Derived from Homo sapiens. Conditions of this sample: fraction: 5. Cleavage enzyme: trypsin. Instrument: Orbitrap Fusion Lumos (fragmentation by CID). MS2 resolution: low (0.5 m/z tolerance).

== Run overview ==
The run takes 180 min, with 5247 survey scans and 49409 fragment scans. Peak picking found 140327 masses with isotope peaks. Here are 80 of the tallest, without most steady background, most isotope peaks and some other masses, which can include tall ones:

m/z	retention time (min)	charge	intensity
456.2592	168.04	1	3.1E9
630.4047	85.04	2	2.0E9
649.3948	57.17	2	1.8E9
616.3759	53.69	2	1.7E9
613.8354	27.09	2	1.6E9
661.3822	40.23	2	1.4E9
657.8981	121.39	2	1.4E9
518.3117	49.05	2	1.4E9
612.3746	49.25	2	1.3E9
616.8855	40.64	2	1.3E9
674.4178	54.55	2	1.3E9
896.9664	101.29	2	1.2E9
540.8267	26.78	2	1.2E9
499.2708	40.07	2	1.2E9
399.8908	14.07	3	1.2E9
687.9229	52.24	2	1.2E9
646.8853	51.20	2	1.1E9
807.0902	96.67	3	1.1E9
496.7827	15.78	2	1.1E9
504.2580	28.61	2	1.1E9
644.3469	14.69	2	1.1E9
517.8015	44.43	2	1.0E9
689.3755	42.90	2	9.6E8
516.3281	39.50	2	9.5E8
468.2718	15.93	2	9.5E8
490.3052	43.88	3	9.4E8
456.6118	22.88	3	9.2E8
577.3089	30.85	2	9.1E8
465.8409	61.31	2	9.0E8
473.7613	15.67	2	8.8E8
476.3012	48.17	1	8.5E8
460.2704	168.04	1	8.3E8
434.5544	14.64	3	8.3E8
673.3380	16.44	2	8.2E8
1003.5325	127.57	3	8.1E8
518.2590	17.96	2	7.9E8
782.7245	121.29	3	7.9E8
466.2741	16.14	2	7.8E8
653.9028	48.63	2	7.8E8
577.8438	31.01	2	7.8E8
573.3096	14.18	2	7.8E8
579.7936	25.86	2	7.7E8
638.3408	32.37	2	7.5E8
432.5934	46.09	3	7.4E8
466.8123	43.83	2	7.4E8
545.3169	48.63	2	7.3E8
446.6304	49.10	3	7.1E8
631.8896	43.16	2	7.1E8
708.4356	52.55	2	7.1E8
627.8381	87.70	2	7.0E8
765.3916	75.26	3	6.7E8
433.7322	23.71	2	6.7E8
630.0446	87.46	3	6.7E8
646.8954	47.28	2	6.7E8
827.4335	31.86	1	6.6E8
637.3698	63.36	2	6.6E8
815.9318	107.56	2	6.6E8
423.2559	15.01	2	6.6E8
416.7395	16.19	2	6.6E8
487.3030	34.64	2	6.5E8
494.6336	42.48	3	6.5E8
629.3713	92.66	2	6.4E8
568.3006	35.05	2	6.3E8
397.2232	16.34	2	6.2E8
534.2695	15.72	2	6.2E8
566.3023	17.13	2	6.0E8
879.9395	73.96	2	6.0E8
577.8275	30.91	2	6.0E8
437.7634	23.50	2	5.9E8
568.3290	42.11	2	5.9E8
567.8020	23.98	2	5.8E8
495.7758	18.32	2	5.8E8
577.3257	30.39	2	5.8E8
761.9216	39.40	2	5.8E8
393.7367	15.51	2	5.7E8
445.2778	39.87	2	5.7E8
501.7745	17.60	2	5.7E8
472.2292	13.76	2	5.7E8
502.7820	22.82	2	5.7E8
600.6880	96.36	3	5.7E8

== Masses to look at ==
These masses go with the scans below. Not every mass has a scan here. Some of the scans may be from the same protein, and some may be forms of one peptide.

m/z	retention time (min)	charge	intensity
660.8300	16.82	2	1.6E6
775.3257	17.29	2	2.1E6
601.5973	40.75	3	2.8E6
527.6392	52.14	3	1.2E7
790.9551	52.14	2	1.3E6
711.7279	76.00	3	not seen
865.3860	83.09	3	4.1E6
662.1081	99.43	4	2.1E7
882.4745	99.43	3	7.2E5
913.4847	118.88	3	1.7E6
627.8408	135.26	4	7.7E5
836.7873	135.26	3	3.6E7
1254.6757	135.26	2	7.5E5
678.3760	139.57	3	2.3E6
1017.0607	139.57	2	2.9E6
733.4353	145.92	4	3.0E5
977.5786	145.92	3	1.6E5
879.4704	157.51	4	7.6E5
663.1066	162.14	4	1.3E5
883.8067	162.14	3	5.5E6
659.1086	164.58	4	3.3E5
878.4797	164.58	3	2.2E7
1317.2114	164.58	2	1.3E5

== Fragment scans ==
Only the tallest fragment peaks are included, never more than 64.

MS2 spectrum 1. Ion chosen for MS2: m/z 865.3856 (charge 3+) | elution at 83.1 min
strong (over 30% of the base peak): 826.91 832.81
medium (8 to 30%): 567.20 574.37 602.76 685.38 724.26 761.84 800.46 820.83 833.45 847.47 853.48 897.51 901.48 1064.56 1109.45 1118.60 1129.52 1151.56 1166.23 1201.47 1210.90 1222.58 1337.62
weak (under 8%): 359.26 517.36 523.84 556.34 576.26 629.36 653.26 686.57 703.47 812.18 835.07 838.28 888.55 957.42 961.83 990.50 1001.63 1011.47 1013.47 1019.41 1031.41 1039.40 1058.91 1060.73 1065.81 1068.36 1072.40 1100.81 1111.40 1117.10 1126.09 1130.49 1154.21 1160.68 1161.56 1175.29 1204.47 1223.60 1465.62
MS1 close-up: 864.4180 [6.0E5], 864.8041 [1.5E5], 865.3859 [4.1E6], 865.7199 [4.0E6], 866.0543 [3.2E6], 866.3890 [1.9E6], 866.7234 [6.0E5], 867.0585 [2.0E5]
Peaks accounted for:
  359.26 y3 +LAR
  517.36 y5 +GT
  574.37 y6 +G
  703.47 y7 +E
  957.42 y9 +S(ph)S
  1072.40 y10 +D
  1129.52 y11 +G
  629.36 y12^2 +Q
  847.47 y16^2
  685.38 b4
  800.46 b5 +D
  901.48 b6 +T
  1064.56 b7 +Y
  1151.56 b8 +S
  1222.58 b9 +A
  1337.62 b10 +D
  1465.62 b11 +Q
  761.84 b12^2 +G
  1039.40 b17^2
  1118.60 b19^2 +GT
  1210.90 b21^2 +LA
  1031.41 y11-H3PO4
  1111.40 y11-H2O
  838.28 y16-H2O^2
  724.26 b11-H2O^2
  897.51 b15-H3PO4^2
  961.83 b16-H3PO4^2
  990.50 b17-H3PO4^2
  1058.91 b18-H2O^2
  1109.45 b19-H2O^2
  1166.23 b20-H2O^2
  1161.56 b21-H3PO4^2
  1201.47 b21-H2O^2
  832.81 prec-H3PO4^3
  686.57 b4 13C
  1130.49 y11 13C
  1223.60 b9 13C
Best match: (tmt)-DNLLDTYSADQGDS(ph)SEGGTLAR (low); (tmt)-DNLLDTYSADQGDSS(ph)EGGTLAR (low)

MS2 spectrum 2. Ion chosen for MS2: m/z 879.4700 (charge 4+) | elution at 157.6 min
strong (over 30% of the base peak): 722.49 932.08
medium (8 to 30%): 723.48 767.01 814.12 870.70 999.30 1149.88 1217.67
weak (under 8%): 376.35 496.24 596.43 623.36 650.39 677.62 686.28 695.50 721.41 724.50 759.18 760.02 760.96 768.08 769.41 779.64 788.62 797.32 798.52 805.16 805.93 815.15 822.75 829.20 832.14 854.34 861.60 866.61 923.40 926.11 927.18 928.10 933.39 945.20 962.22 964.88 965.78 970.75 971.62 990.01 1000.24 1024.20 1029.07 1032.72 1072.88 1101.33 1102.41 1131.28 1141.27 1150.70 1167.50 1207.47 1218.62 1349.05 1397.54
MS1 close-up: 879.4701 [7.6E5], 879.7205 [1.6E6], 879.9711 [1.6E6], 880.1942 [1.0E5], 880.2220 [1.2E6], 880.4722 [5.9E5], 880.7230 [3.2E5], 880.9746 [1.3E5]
Peaks accounted for:
  814.12 y14^2
  870.70 y15^2 +L
  927.18 y16^2 +I
  970.75 y17^2 +S
  999.30 y18^2 +G
  1072.88 y19^2 +F
  1101.33 y20^2 +G
  1149.88 y21^2 +P
  767.01 y21^3
  1207.47 y22^2 +D
  1349.05 y25^2 +GPE
  1397.54 y26^2 +P
  932.08 y26^3
  623.36 b3 +(tmt)-FVF
  722.49 b4 +V
  1217.67 b9
  945.20 b16^2
  723.48 b4 13C
  1218.62 b9 13C
Best match: (tmt)-FVFVPGPEDPGFGSILPRPPLAESITNEFR (fairly high)

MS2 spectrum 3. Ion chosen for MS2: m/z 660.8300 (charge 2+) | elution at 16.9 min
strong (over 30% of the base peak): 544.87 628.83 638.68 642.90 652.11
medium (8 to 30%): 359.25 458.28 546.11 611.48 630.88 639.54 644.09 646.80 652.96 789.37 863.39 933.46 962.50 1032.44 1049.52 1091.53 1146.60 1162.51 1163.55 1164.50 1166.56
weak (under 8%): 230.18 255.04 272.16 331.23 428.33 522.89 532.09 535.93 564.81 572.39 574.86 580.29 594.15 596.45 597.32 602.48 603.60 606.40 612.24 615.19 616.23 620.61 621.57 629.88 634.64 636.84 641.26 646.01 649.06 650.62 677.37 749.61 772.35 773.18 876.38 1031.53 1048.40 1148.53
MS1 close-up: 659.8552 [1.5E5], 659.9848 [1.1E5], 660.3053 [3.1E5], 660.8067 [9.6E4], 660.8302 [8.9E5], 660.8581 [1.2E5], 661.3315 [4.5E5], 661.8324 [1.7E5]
Peaks accounted for:
  863.39 y8
  962.50 y9 +V
  359.25 b1 +(tmt)-E
  458.28 b2 +V
  572.39 b3 +N
  789.37 b5 +GC(cam)
  876.38 b6 +S
  933.46 b7 +G
  1032.44 b8 +V
  1146.60 b9 +N
  272.16 y2-NH3
  428.33 y4-NH3
  611.48 b4-H2O
  772.35 b5-NH3
  331.23 a1
  652.11 prec-H2O^2
  773.18 b5-NH3 13C
Best match: (tmt)-EVNGC(cam)SGVNR (high)

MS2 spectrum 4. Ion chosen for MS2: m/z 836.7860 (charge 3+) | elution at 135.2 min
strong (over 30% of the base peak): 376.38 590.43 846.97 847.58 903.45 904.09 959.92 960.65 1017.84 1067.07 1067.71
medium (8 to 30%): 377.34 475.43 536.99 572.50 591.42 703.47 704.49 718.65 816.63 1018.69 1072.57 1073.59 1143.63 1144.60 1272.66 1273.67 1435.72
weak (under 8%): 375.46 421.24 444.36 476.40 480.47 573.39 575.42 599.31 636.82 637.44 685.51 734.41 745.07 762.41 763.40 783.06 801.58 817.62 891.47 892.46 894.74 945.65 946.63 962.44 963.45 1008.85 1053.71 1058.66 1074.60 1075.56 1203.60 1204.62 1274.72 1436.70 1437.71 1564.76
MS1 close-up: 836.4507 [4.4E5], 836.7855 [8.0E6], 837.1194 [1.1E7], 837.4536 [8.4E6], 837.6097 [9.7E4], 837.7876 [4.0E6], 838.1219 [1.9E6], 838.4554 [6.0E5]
Peaks accounted for:
  376.38 y1 +K(tmt)
  475.43 y2 +V
  590.43 y3 +D
  703.47 y4 +L
  816.63 y5 +L
  945.65 y6 +E
  444.36 b2 +(tmt)-DV
  575.42 b3 +M
  1072.57 b7
  536.99 b7^2
  1143.63 b8 +A
  572.50 b8^2
  1272.66 b9 +E
  636.82 b9^2
  1435.72 b10 +Y
  718.65 b10^2
  846.97 b12^2 +QE
  959.92 b14^2 +LL
  1017.84 b15^2 +D
  1067.07 b16^2 +V
  903.45 b13^2 or y13^2
  377.34 y1 13C
  476.40 y2 13C
  591.42 y3 13C
  704.49 y4 13C
  817.62 y5 13C
  946.63 y6 13C
  1073.59 b7 13C
  1144.60 b8 13C
  1273.67 b9 13C
Best match: (tmt)-DVMQQQLAEYQELLDVK(tmt) (high)

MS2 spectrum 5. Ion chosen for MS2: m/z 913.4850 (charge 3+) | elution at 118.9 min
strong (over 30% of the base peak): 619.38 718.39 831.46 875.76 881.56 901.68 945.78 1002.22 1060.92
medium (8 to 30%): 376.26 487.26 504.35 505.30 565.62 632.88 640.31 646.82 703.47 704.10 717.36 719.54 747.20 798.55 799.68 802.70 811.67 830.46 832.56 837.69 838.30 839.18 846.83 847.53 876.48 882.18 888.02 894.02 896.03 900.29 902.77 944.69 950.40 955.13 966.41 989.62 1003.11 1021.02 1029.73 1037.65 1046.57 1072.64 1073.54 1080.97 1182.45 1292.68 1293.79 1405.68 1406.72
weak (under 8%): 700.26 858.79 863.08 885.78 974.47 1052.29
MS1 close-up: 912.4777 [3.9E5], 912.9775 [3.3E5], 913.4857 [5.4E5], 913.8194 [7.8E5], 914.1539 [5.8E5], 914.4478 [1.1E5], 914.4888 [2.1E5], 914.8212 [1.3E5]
Peaks accounted for:
  376.26 y1 +K(tmt)
  504.35 y2 +Q
  619.38 y3 +D
  718.39 y4 +V
  831.46 y5 +L
  989.62 y7 +AS
  1046.57 y8 +G
  955.13 y16^2
  717.36 b4
  830.46 b5 +L
  1072.64 b7 +NQ
  1292.68 b9 +GY
  1405.68 b10 +L
  703.47 b10^2
  747.20 b11^2 +S
  811.67 b12^2 +E
  846.83 b13^2 +A
  875.76 b14^2 +G
  1002.22 b17-H2O^2
  487.26 y2-NH3 or b2-H2O
  1060.92 y18^2 or b18^2
  719.54 y4 13C
  832.56 y5 13C
Best match: (tmt)-DC(cam)LVLNQGYLSEAGASLVDQK(tmt) (high)

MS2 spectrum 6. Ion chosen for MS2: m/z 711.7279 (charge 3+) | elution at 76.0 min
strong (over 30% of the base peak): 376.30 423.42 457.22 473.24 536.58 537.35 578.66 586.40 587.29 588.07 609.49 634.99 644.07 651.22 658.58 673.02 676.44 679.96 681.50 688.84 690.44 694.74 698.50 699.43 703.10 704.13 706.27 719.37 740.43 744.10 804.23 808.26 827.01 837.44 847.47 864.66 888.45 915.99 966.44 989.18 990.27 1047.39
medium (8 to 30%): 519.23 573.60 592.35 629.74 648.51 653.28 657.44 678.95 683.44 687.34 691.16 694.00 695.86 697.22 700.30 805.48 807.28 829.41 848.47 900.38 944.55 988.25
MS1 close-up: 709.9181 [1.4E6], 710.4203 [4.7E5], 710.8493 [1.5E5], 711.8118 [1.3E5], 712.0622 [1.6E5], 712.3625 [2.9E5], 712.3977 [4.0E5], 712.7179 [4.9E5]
Peaks accounted for:
  519.23 y4
  648.51 y5 +E
  719.37 y6 +A
  847.47 y7 +Q
  423.42 b3^2 +(tmt)-K(tmt)EE
  944.55 b4 +V
  644.07 b7^2 +QTL
  808.26 b10^2 +QAE
  864.66 b11^2 +L
  900.38 b12^2 +A
  848.47 y7 13C
Best match: (tmt)-K(tmt)EEVQTLQAELAC(cam)R (high)

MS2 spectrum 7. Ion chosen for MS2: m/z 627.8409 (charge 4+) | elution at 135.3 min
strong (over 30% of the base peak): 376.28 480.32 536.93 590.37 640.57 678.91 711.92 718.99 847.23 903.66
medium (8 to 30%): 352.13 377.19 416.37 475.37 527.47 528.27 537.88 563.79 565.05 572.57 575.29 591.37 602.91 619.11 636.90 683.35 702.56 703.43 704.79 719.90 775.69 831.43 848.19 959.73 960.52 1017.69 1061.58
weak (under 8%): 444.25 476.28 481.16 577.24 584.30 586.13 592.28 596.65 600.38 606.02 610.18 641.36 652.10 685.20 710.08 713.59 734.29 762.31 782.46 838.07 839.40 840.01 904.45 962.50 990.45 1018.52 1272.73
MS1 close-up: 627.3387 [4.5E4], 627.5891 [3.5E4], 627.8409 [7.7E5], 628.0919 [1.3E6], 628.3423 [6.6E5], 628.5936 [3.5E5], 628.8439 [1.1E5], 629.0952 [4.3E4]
Same neutral mass as scan 4, at another charge and at about the same time. The peaks in common include that scan's b9, b9^2, b12^2, b15^2, y1, y2, y3 and y4.
Peaks accounted for:
  376.28 y1 +K(tmt)
  475.37 y2 +V
  590.37 y3 +D
  703.43 y4 +L
  619.11 y8^2
  683.35 y9^2 +E
  718.99 y10^2 +A
  775.69 y11^2 +L
  839.40 y12^2 +Q
  444.25 b2 +(tmt)-DV
  575.29 b3 +M
  831.43 b5 +QQ
  480.32 b6^2 +Q
  536.93 b7^2 +L
  572.57 b8^2 +A
  1272.73 b9 +E
  636.90 b9^2
  782.46 b11^2 +YQ
  847.23 b12^2 +E
  1017.69 b15^2 +LLD
  838.07 b12-H2O^2
  416.37 a2 or b5^2
  903.66 y13^2 or b13^2
  377.19 y1 13C
  476.28 y2 13C
  591.37 y3 13C
Best match: (tmt)-DVMQQQLAEYQELLDVK(tmt) (high)

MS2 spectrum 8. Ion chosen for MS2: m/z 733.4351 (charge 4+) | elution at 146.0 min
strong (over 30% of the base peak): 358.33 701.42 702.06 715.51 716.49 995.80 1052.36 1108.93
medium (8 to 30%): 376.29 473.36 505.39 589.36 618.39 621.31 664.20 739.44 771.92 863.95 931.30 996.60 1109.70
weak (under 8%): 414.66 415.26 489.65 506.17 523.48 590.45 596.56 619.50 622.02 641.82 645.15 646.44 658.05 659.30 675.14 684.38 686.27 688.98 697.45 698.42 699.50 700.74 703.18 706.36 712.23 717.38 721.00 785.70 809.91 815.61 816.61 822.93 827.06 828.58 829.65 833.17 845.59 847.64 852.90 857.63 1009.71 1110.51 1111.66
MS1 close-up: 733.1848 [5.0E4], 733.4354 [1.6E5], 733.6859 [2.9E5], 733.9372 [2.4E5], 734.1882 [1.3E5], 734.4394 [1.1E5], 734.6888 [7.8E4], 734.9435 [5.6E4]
Peaks accounted for:
  376.29 y1 +K(tmt)
  505.39 y2 +E
  618.39 y3 +L
  715.51 y4 +P
  828.58 y5 +L
  863.95 y18^3
  701.42 b8^2
  931.30 b12^2
  995.80 b13^2 +E
  1052.36 b14^2 +I
  1108.93 b15^2 +L
  697.45 y4-H2O
  358.33 y1-H2O or y4^2
  716.49 y4 13C
Best match: (tmt)-LPTK(tmt)NEFIPTNFEILPLEK(tmt) (high)

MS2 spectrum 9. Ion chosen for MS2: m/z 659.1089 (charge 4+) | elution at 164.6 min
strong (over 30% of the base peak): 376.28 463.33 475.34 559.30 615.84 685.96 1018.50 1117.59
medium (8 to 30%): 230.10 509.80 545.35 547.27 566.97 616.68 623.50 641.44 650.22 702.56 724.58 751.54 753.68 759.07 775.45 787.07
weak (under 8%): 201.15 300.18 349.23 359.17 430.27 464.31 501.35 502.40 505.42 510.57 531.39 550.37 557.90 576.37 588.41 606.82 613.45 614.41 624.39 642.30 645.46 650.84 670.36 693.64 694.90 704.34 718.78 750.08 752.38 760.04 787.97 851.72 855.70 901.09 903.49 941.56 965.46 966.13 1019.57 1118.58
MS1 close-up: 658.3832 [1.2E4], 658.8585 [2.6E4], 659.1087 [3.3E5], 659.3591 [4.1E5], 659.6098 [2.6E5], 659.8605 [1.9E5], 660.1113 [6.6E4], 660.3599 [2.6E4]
Peaks accounted for:
  376.28 y1 +K(tmt)
  463.33 y2 +S
  576.37 y3 +L
  531.39 y7^2
  566.97 y8^2 +A
  623.50 y9^2 +L
  702.56 y11^2 +SA
  759.07 y12^2 +L
  547.27 b3 +(tmt)-AMD
  775.45 b5 +LD
  903.49 b6 +Q
  1018.50 b7 +D
  509.80 b7^2
  1117.59 b8 +V
  615.84 b9^2 +L
  694.90 b11^2 +SA
  751.54 b12^2 +L
  787.07 b13^2 +A
  901.09 b15^2 +EV
  965.46 b16^2 +E
  685.96 b11-H2O^2
  559.30 b8^2 or y3-NH3
  464.31 y2 13C
  1019.57 b7 13C
  1118.58 b8 13C
Best match: (tmt)-AMDLDQDVLSALAEVEQLSK(tmt) (high)

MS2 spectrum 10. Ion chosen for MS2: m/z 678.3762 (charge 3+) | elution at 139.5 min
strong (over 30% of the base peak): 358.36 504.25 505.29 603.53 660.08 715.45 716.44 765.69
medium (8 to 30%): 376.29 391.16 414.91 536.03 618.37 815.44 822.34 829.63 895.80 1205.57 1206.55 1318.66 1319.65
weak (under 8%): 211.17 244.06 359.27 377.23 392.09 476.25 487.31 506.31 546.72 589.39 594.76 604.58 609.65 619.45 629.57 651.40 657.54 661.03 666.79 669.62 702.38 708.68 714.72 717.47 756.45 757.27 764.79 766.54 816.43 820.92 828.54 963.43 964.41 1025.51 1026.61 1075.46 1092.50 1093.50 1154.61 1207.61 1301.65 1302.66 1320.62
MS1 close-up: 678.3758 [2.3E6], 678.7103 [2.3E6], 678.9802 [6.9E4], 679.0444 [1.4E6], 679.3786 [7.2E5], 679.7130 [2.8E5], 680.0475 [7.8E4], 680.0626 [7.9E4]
Relative to scan 8, this peptide measures about 897.60 Da lighter. Recurring here: scan 8's y1, y2, y3, y4 and y5. Shifted by that mass, divided by the ion's charge: scan 8's b13^2 to 546.72 (b9^2 here), b14^2 to 603.53 (b10^2 here), b15^2 to 660.08 (b11^2 here).
Peaks accounted for:
  376.29 y1 +K(tmt)
  505.29 y2 +E
  618.37 y3 +L
  715.45 y4 +P
  828.54 y5 +L
  414.91 y5^2
  536.03 y7^2 +EI
  609.65 y8^2 +F
  765.69 y11^2 +PTN
  822.34 y12^2 +I
  895.80 y13^2 +F
  244.06 b2 +NE
  391.16 b3 +F
  504.25 b4 +I
  702.38 b6 +PT
  963.43 b8 +NF
  1092.50 b9 +E
  546.72 b9^2
  1205.57 b10 +I
  603.53 b10^2
  1318.66 b11 +L
  660.08 b11^2
  829.63 b14^2 +PLE
  1301.65 b11-NH3
  358.36 y4^2 or y1-H2O
  377.23 y1 13C
  392.09 b3 13C
  506.31 y2 13C
  619.45 y3 13C
  716.44 y4 13C
  964.41 b8 13C
  1093.50 b9 13C
  1206.55 b10 13C
  1302.66 b11-NH3 13C
  1319.65 b11 13C
Best match: NEFIPTNFEILPLEK(tmt) (high)

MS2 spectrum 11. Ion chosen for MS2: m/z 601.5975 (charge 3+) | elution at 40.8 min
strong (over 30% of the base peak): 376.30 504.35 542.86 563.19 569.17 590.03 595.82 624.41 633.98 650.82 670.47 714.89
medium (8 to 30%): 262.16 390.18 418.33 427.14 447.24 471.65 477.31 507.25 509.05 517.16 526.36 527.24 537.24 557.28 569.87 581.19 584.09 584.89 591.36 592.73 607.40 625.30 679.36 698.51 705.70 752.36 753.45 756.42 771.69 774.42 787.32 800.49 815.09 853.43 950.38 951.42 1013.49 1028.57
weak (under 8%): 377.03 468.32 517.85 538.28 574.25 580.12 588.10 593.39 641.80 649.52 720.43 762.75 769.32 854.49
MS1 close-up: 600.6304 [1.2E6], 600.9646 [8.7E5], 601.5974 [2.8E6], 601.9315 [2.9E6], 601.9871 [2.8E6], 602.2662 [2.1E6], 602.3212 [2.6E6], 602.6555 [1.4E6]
Peaks accounted for:
  262.16 y2 +SR
  390.18 y3 +Q
  537.24 y4 +F
  624.41 y5 +S
  752.36 y6 +Q
  377.03 y6^2
  853.43 y7 +T
  509.05 y8^2 +Y
  787.32 b5
  950.38 b6 +Y
  526.36 b7^2 +T
  590.03 b8^2 +Q
  633.98 b9^2 +S
  771.69 b11^2 +FQ
  815.09 b12^2 +S
  769.32 b5-H2O
  477.31 b7-H3PO4^2
  698.51 b10-H2O^2
  376.30 a2
  427.14 y7^2 or b6-H3PO4^2
  569.17 prec-H3PO4^3
  595.82 prec-H2O^3
  538.28 y4 13C
  625.30 y5 13C
  951.42 b6 13C
Best match: (tmt)-SSS(ph)ESYTQSFQSR (low); (tmt)-SS(ph)SESYTQSFQSR (very low); (tmt)-S(ph)SSESYTQSFQSR (very low)

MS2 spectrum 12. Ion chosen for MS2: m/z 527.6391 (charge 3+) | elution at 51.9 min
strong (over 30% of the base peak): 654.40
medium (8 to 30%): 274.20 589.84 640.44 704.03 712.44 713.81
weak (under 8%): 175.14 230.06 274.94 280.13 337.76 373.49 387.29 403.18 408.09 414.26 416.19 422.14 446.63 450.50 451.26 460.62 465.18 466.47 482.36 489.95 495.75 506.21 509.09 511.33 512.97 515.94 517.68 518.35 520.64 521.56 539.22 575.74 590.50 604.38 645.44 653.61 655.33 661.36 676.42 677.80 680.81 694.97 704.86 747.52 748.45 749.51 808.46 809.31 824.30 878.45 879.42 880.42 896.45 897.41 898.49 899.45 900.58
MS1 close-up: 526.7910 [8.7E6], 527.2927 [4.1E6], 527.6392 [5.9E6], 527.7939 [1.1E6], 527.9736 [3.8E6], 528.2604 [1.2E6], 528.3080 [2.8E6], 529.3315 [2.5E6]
Peaks accounted for:
  175.14 y1 +R
  274.20 y2 +V
  403.18 y3 +E
  808.46 y6 +FEE
  337.76 b2^2 +(tmt)-K(tmt)S
  387.29 b3^2 +V
  589.84 b6^2 +FEE
  654.40 b7^2 +E
  704.03 b8^2 +V
  809.31 y6 13C
Best match: (tmt)-K(tmt)SVFEEEVR (high)

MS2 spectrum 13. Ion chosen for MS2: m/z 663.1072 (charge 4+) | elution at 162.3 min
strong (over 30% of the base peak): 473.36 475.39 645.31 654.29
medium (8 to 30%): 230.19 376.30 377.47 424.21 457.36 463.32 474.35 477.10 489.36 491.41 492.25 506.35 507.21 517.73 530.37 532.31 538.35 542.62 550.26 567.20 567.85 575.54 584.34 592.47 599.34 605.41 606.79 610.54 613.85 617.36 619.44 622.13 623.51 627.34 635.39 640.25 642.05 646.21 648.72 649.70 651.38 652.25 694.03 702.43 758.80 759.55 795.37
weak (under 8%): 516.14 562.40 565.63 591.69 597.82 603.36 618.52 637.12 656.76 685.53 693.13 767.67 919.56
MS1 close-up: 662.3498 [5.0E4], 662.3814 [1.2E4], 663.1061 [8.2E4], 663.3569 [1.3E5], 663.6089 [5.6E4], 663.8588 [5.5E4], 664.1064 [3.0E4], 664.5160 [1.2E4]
Against scan 9, this peptide measures about 15.99 Da heavier. The peaks in common include scan 9's y1, y2 and y11^2. Shifted by that mass: scan 9's b6 to 919.56.
Peaks accounted for:
  376.30 y1 +K(tmt)
  463.32 y2 +S
  702.43 y11^2
  919.56 b6
Best match: (tmt)-AM(ox)DLDQDVLSALAEVEQLSK(tmt) (fairly high)

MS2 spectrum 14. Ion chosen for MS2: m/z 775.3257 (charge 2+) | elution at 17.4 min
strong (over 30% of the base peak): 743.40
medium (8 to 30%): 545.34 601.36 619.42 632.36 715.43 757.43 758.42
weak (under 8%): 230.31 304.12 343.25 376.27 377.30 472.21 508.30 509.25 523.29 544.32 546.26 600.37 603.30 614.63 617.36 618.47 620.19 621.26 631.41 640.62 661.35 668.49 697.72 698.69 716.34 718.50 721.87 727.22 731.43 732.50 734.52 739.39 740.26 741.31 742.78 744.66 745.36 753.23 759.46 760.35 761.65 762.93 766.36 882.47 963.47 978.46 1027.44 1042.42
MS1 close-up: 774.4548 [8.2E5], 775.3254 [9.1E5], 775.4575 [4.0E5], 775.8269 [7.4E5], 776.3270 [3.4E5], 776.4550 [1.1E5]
Peaks accounted for:
  523.29 y5
  1042.42 y9
  508.30 b2 +(tmt)-YD
  1027.44 b6
  509.25 b2 13C
Best match: (tmt)-YDC(cam)PM(ox)DSSSSR (fairly high)

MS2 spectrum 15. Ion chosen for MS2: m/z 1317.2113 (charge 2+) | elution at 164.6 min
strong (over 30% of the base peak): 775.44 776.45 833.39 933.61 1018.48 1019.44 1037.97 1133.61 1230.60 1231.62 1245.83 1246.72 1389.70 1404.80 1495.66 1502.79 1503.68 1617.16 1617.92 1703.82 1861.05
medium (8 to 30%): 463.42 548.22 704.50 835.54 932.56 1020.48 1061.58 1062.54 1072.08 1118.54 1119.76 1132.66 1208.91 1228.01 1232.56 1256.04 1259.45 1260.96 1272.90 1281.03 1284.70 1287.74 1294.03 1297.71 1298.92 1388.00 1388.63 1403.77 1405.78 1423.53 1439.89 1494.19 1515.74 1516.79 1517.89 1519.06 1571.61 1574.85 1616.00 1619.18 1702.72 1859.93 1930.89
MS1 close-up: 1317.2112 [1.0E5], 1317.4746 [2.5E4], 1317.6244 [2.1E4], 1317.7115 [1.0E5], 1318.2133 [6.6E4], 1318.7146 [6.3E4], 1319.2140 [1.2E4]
Same neutral mass as scan 9, at another charge and at about the same time. The peaks in common include that scan's b5, b7 and y2.
Peaks accounted for:
  463.42 y2 +SK(tmt)
  704.50 y4 +QL
  833.39 y5 +E
  932.56 y6 +V
  1061.58 y7 +E
  1132.66 y8 +A
  1245.83 y9 +L
  1403.77 y11 +SA
  1616.00 y13 +VL
  775.44 b5
  1018.48 b7 +QD
  1230.60 b9 +VL
  1388.63 b11 +SA
  1231.62 b9 13C
Best match: (tmt)-AMDLDQDVLSALAEVEQLSK(tmt) (high)

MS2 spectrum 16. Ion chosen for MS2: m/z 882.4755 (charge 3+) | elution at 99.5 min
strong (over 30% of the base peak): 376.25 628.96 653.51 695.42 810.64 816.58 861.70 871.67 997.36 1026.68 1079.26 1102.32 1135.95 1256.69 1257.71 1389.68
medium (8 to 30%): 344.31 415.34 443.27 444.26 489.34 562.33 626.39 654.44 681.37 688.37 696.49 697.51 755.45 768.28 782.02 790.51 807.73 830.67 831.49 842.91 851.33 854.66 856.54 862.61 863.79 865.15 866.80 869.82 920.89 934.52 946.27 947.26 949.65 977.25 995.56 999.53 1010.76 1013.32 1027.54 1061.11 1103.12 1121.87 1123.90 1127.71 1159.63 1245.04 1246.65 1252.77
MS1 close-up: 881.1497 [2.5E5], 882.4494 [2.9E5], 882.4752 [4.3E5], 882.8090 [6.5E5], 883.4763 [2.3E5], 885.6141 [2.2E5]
Peaks accounted for:
  376.25 y1 +K(tmt)
  489.34 y2 +L
  626.39 y3 +H
  755.45 y4 +E
  1159.63 y7 +FQE
  1256.69 y8 +P
  628.96 y8^2
  697.51 y9^2 +H
  810.64 y11^2 +PE
  997.36 y14^2 +PEF
  1102.32 y16^2 +PL
  768.28 y17^3 +V
  344.31 b1 +(tmt)-N
  443.27 b2 +V
  653.51 b4 +PL
  1026.68 b7 +PEF
  1252.77 b9 +PE
  1389.68 b10 +H
  695.42 b10^2
  946.27 b14^2
  1010.76 b15^2 +E
  1079.26 b16^2 +H
  1135.95 b17^2 +L
  995.56 y6-NH3
  415.34 a2
  444.26 b2 13C
  654.44 b4 13C
  1027.54 b7 13C
  1257.71 y8 13C
Best match: (tmt)-NVPLPEFPEHPFQEEHLK(tmt) (high)

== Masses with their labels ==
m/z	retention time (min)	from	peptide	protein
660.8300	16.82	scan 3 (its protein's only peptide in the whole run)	(tmt)-EVNGC(cam)SGVNR	ARHGAP11A (rests on one peptide)
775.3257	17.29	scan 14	(tmt)-YDC(cam)PM(ox)DSSSSR	PI4K2A
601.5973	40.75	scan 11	(tmt)-SSS(ph)ESYTQSFQSR (site uncertain)	PI4K2A
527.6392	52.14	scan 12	(tmt)-K(tmt)SVFEEEVR	LMNB2
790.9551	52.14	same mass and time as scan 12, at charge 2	(tmt)-K(tmt)SVFEEEVR	LMNB2
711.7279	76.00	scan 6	(tmt)-K(tmt)EEVQTLQAELAC(cam)R	CCDC186
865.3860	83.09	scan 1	(tmt)-DNLLDTYSADQGDS(ph)SEGGTLAR (site uncertain)	QSOX2
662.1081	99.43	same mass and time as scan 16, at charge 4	(tmt)-NVPLPEFPEHPFQEEHLK(tmt)	IDE
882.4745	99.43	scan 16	(tmt)-NVPLPEFPEHPFQEEHLK(tmt)	IDE
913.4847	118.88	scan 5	(tmt)-DC(cam)LVLNQGYLSEAGASLVDQK(tmt)	PI4K2A
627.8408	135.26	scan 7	(tmt)-DVMQQQLAEYQELLDVK(tmt)	LMNB2
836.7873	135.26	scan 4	(tmt)-DVMQQQLAEYQELLDVK(tmt)	LMNB2
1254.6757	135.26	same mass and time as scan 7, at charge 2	(tmt)-DVMQQQLAEYQELLDVK(tmt)	LMNB2
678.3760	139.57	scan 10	NEFIPTNFEILPLEK(tmt)	IDE
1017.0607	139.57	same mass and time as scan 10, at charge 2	NEFIPTNFEILPLEK(tmt)	IDE
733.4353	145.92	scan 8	(tmt)-LPTK(tmt)NEFIPTNFEILPLEK(tmt)	IDE
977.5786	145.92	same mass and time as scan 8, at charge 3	(tmt)-LPTK(tmt)NEFIPTNFEILPLEK(tmt)	IDE
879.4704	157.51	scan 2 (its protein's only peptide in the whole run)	(tmt)-FVFVPGPEDPGFGSILPRPPLAESITNEFR	POLE2 (rests on one peptide)
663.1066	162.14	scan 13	(tmt)-AM(ox)DLDQDVLSALAEVEQLSK(tmt)	LAMB1
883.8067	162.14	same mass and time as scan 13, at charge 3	(tmt)-AM(ox)DLDQDVLSALAEVEQLSK(tmt)	LAMB1
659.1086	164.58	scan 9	(tmt)-AMDLDQDVLSALAEVEQLSK(tmt)	LAMB1
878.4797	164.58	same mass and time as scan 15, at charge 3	(tmt)-AMDLDQDVLSALAEVEQLSK(tmt)	LAMB1
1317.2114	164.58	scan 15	(tmt)-AMDLDQDVLSALAEVEQLSK(tmt)	LAMB1

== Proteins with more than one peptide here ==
- Scans 4, 7 and 12: 2 peptides of Lamin-B2 (LMNB2, Q03252). These scans cover residues 223-231 and 365-381 of its 620 residues.
- Scans 5, 11 and 14: 3 peptides of Phosphatidylinositol 4-kinase type 2-alpha (PI4K2A, Q9BTU6). These scans cover residues 182-202, 318-328 and 460-472 of its 479 residues.
- Scans 8, 10 and 16: 3 peptides of Insulin-degrading enzyme (IDE, P14735). These scans cover residues 282-299 and 524-542 of its 1019 residues.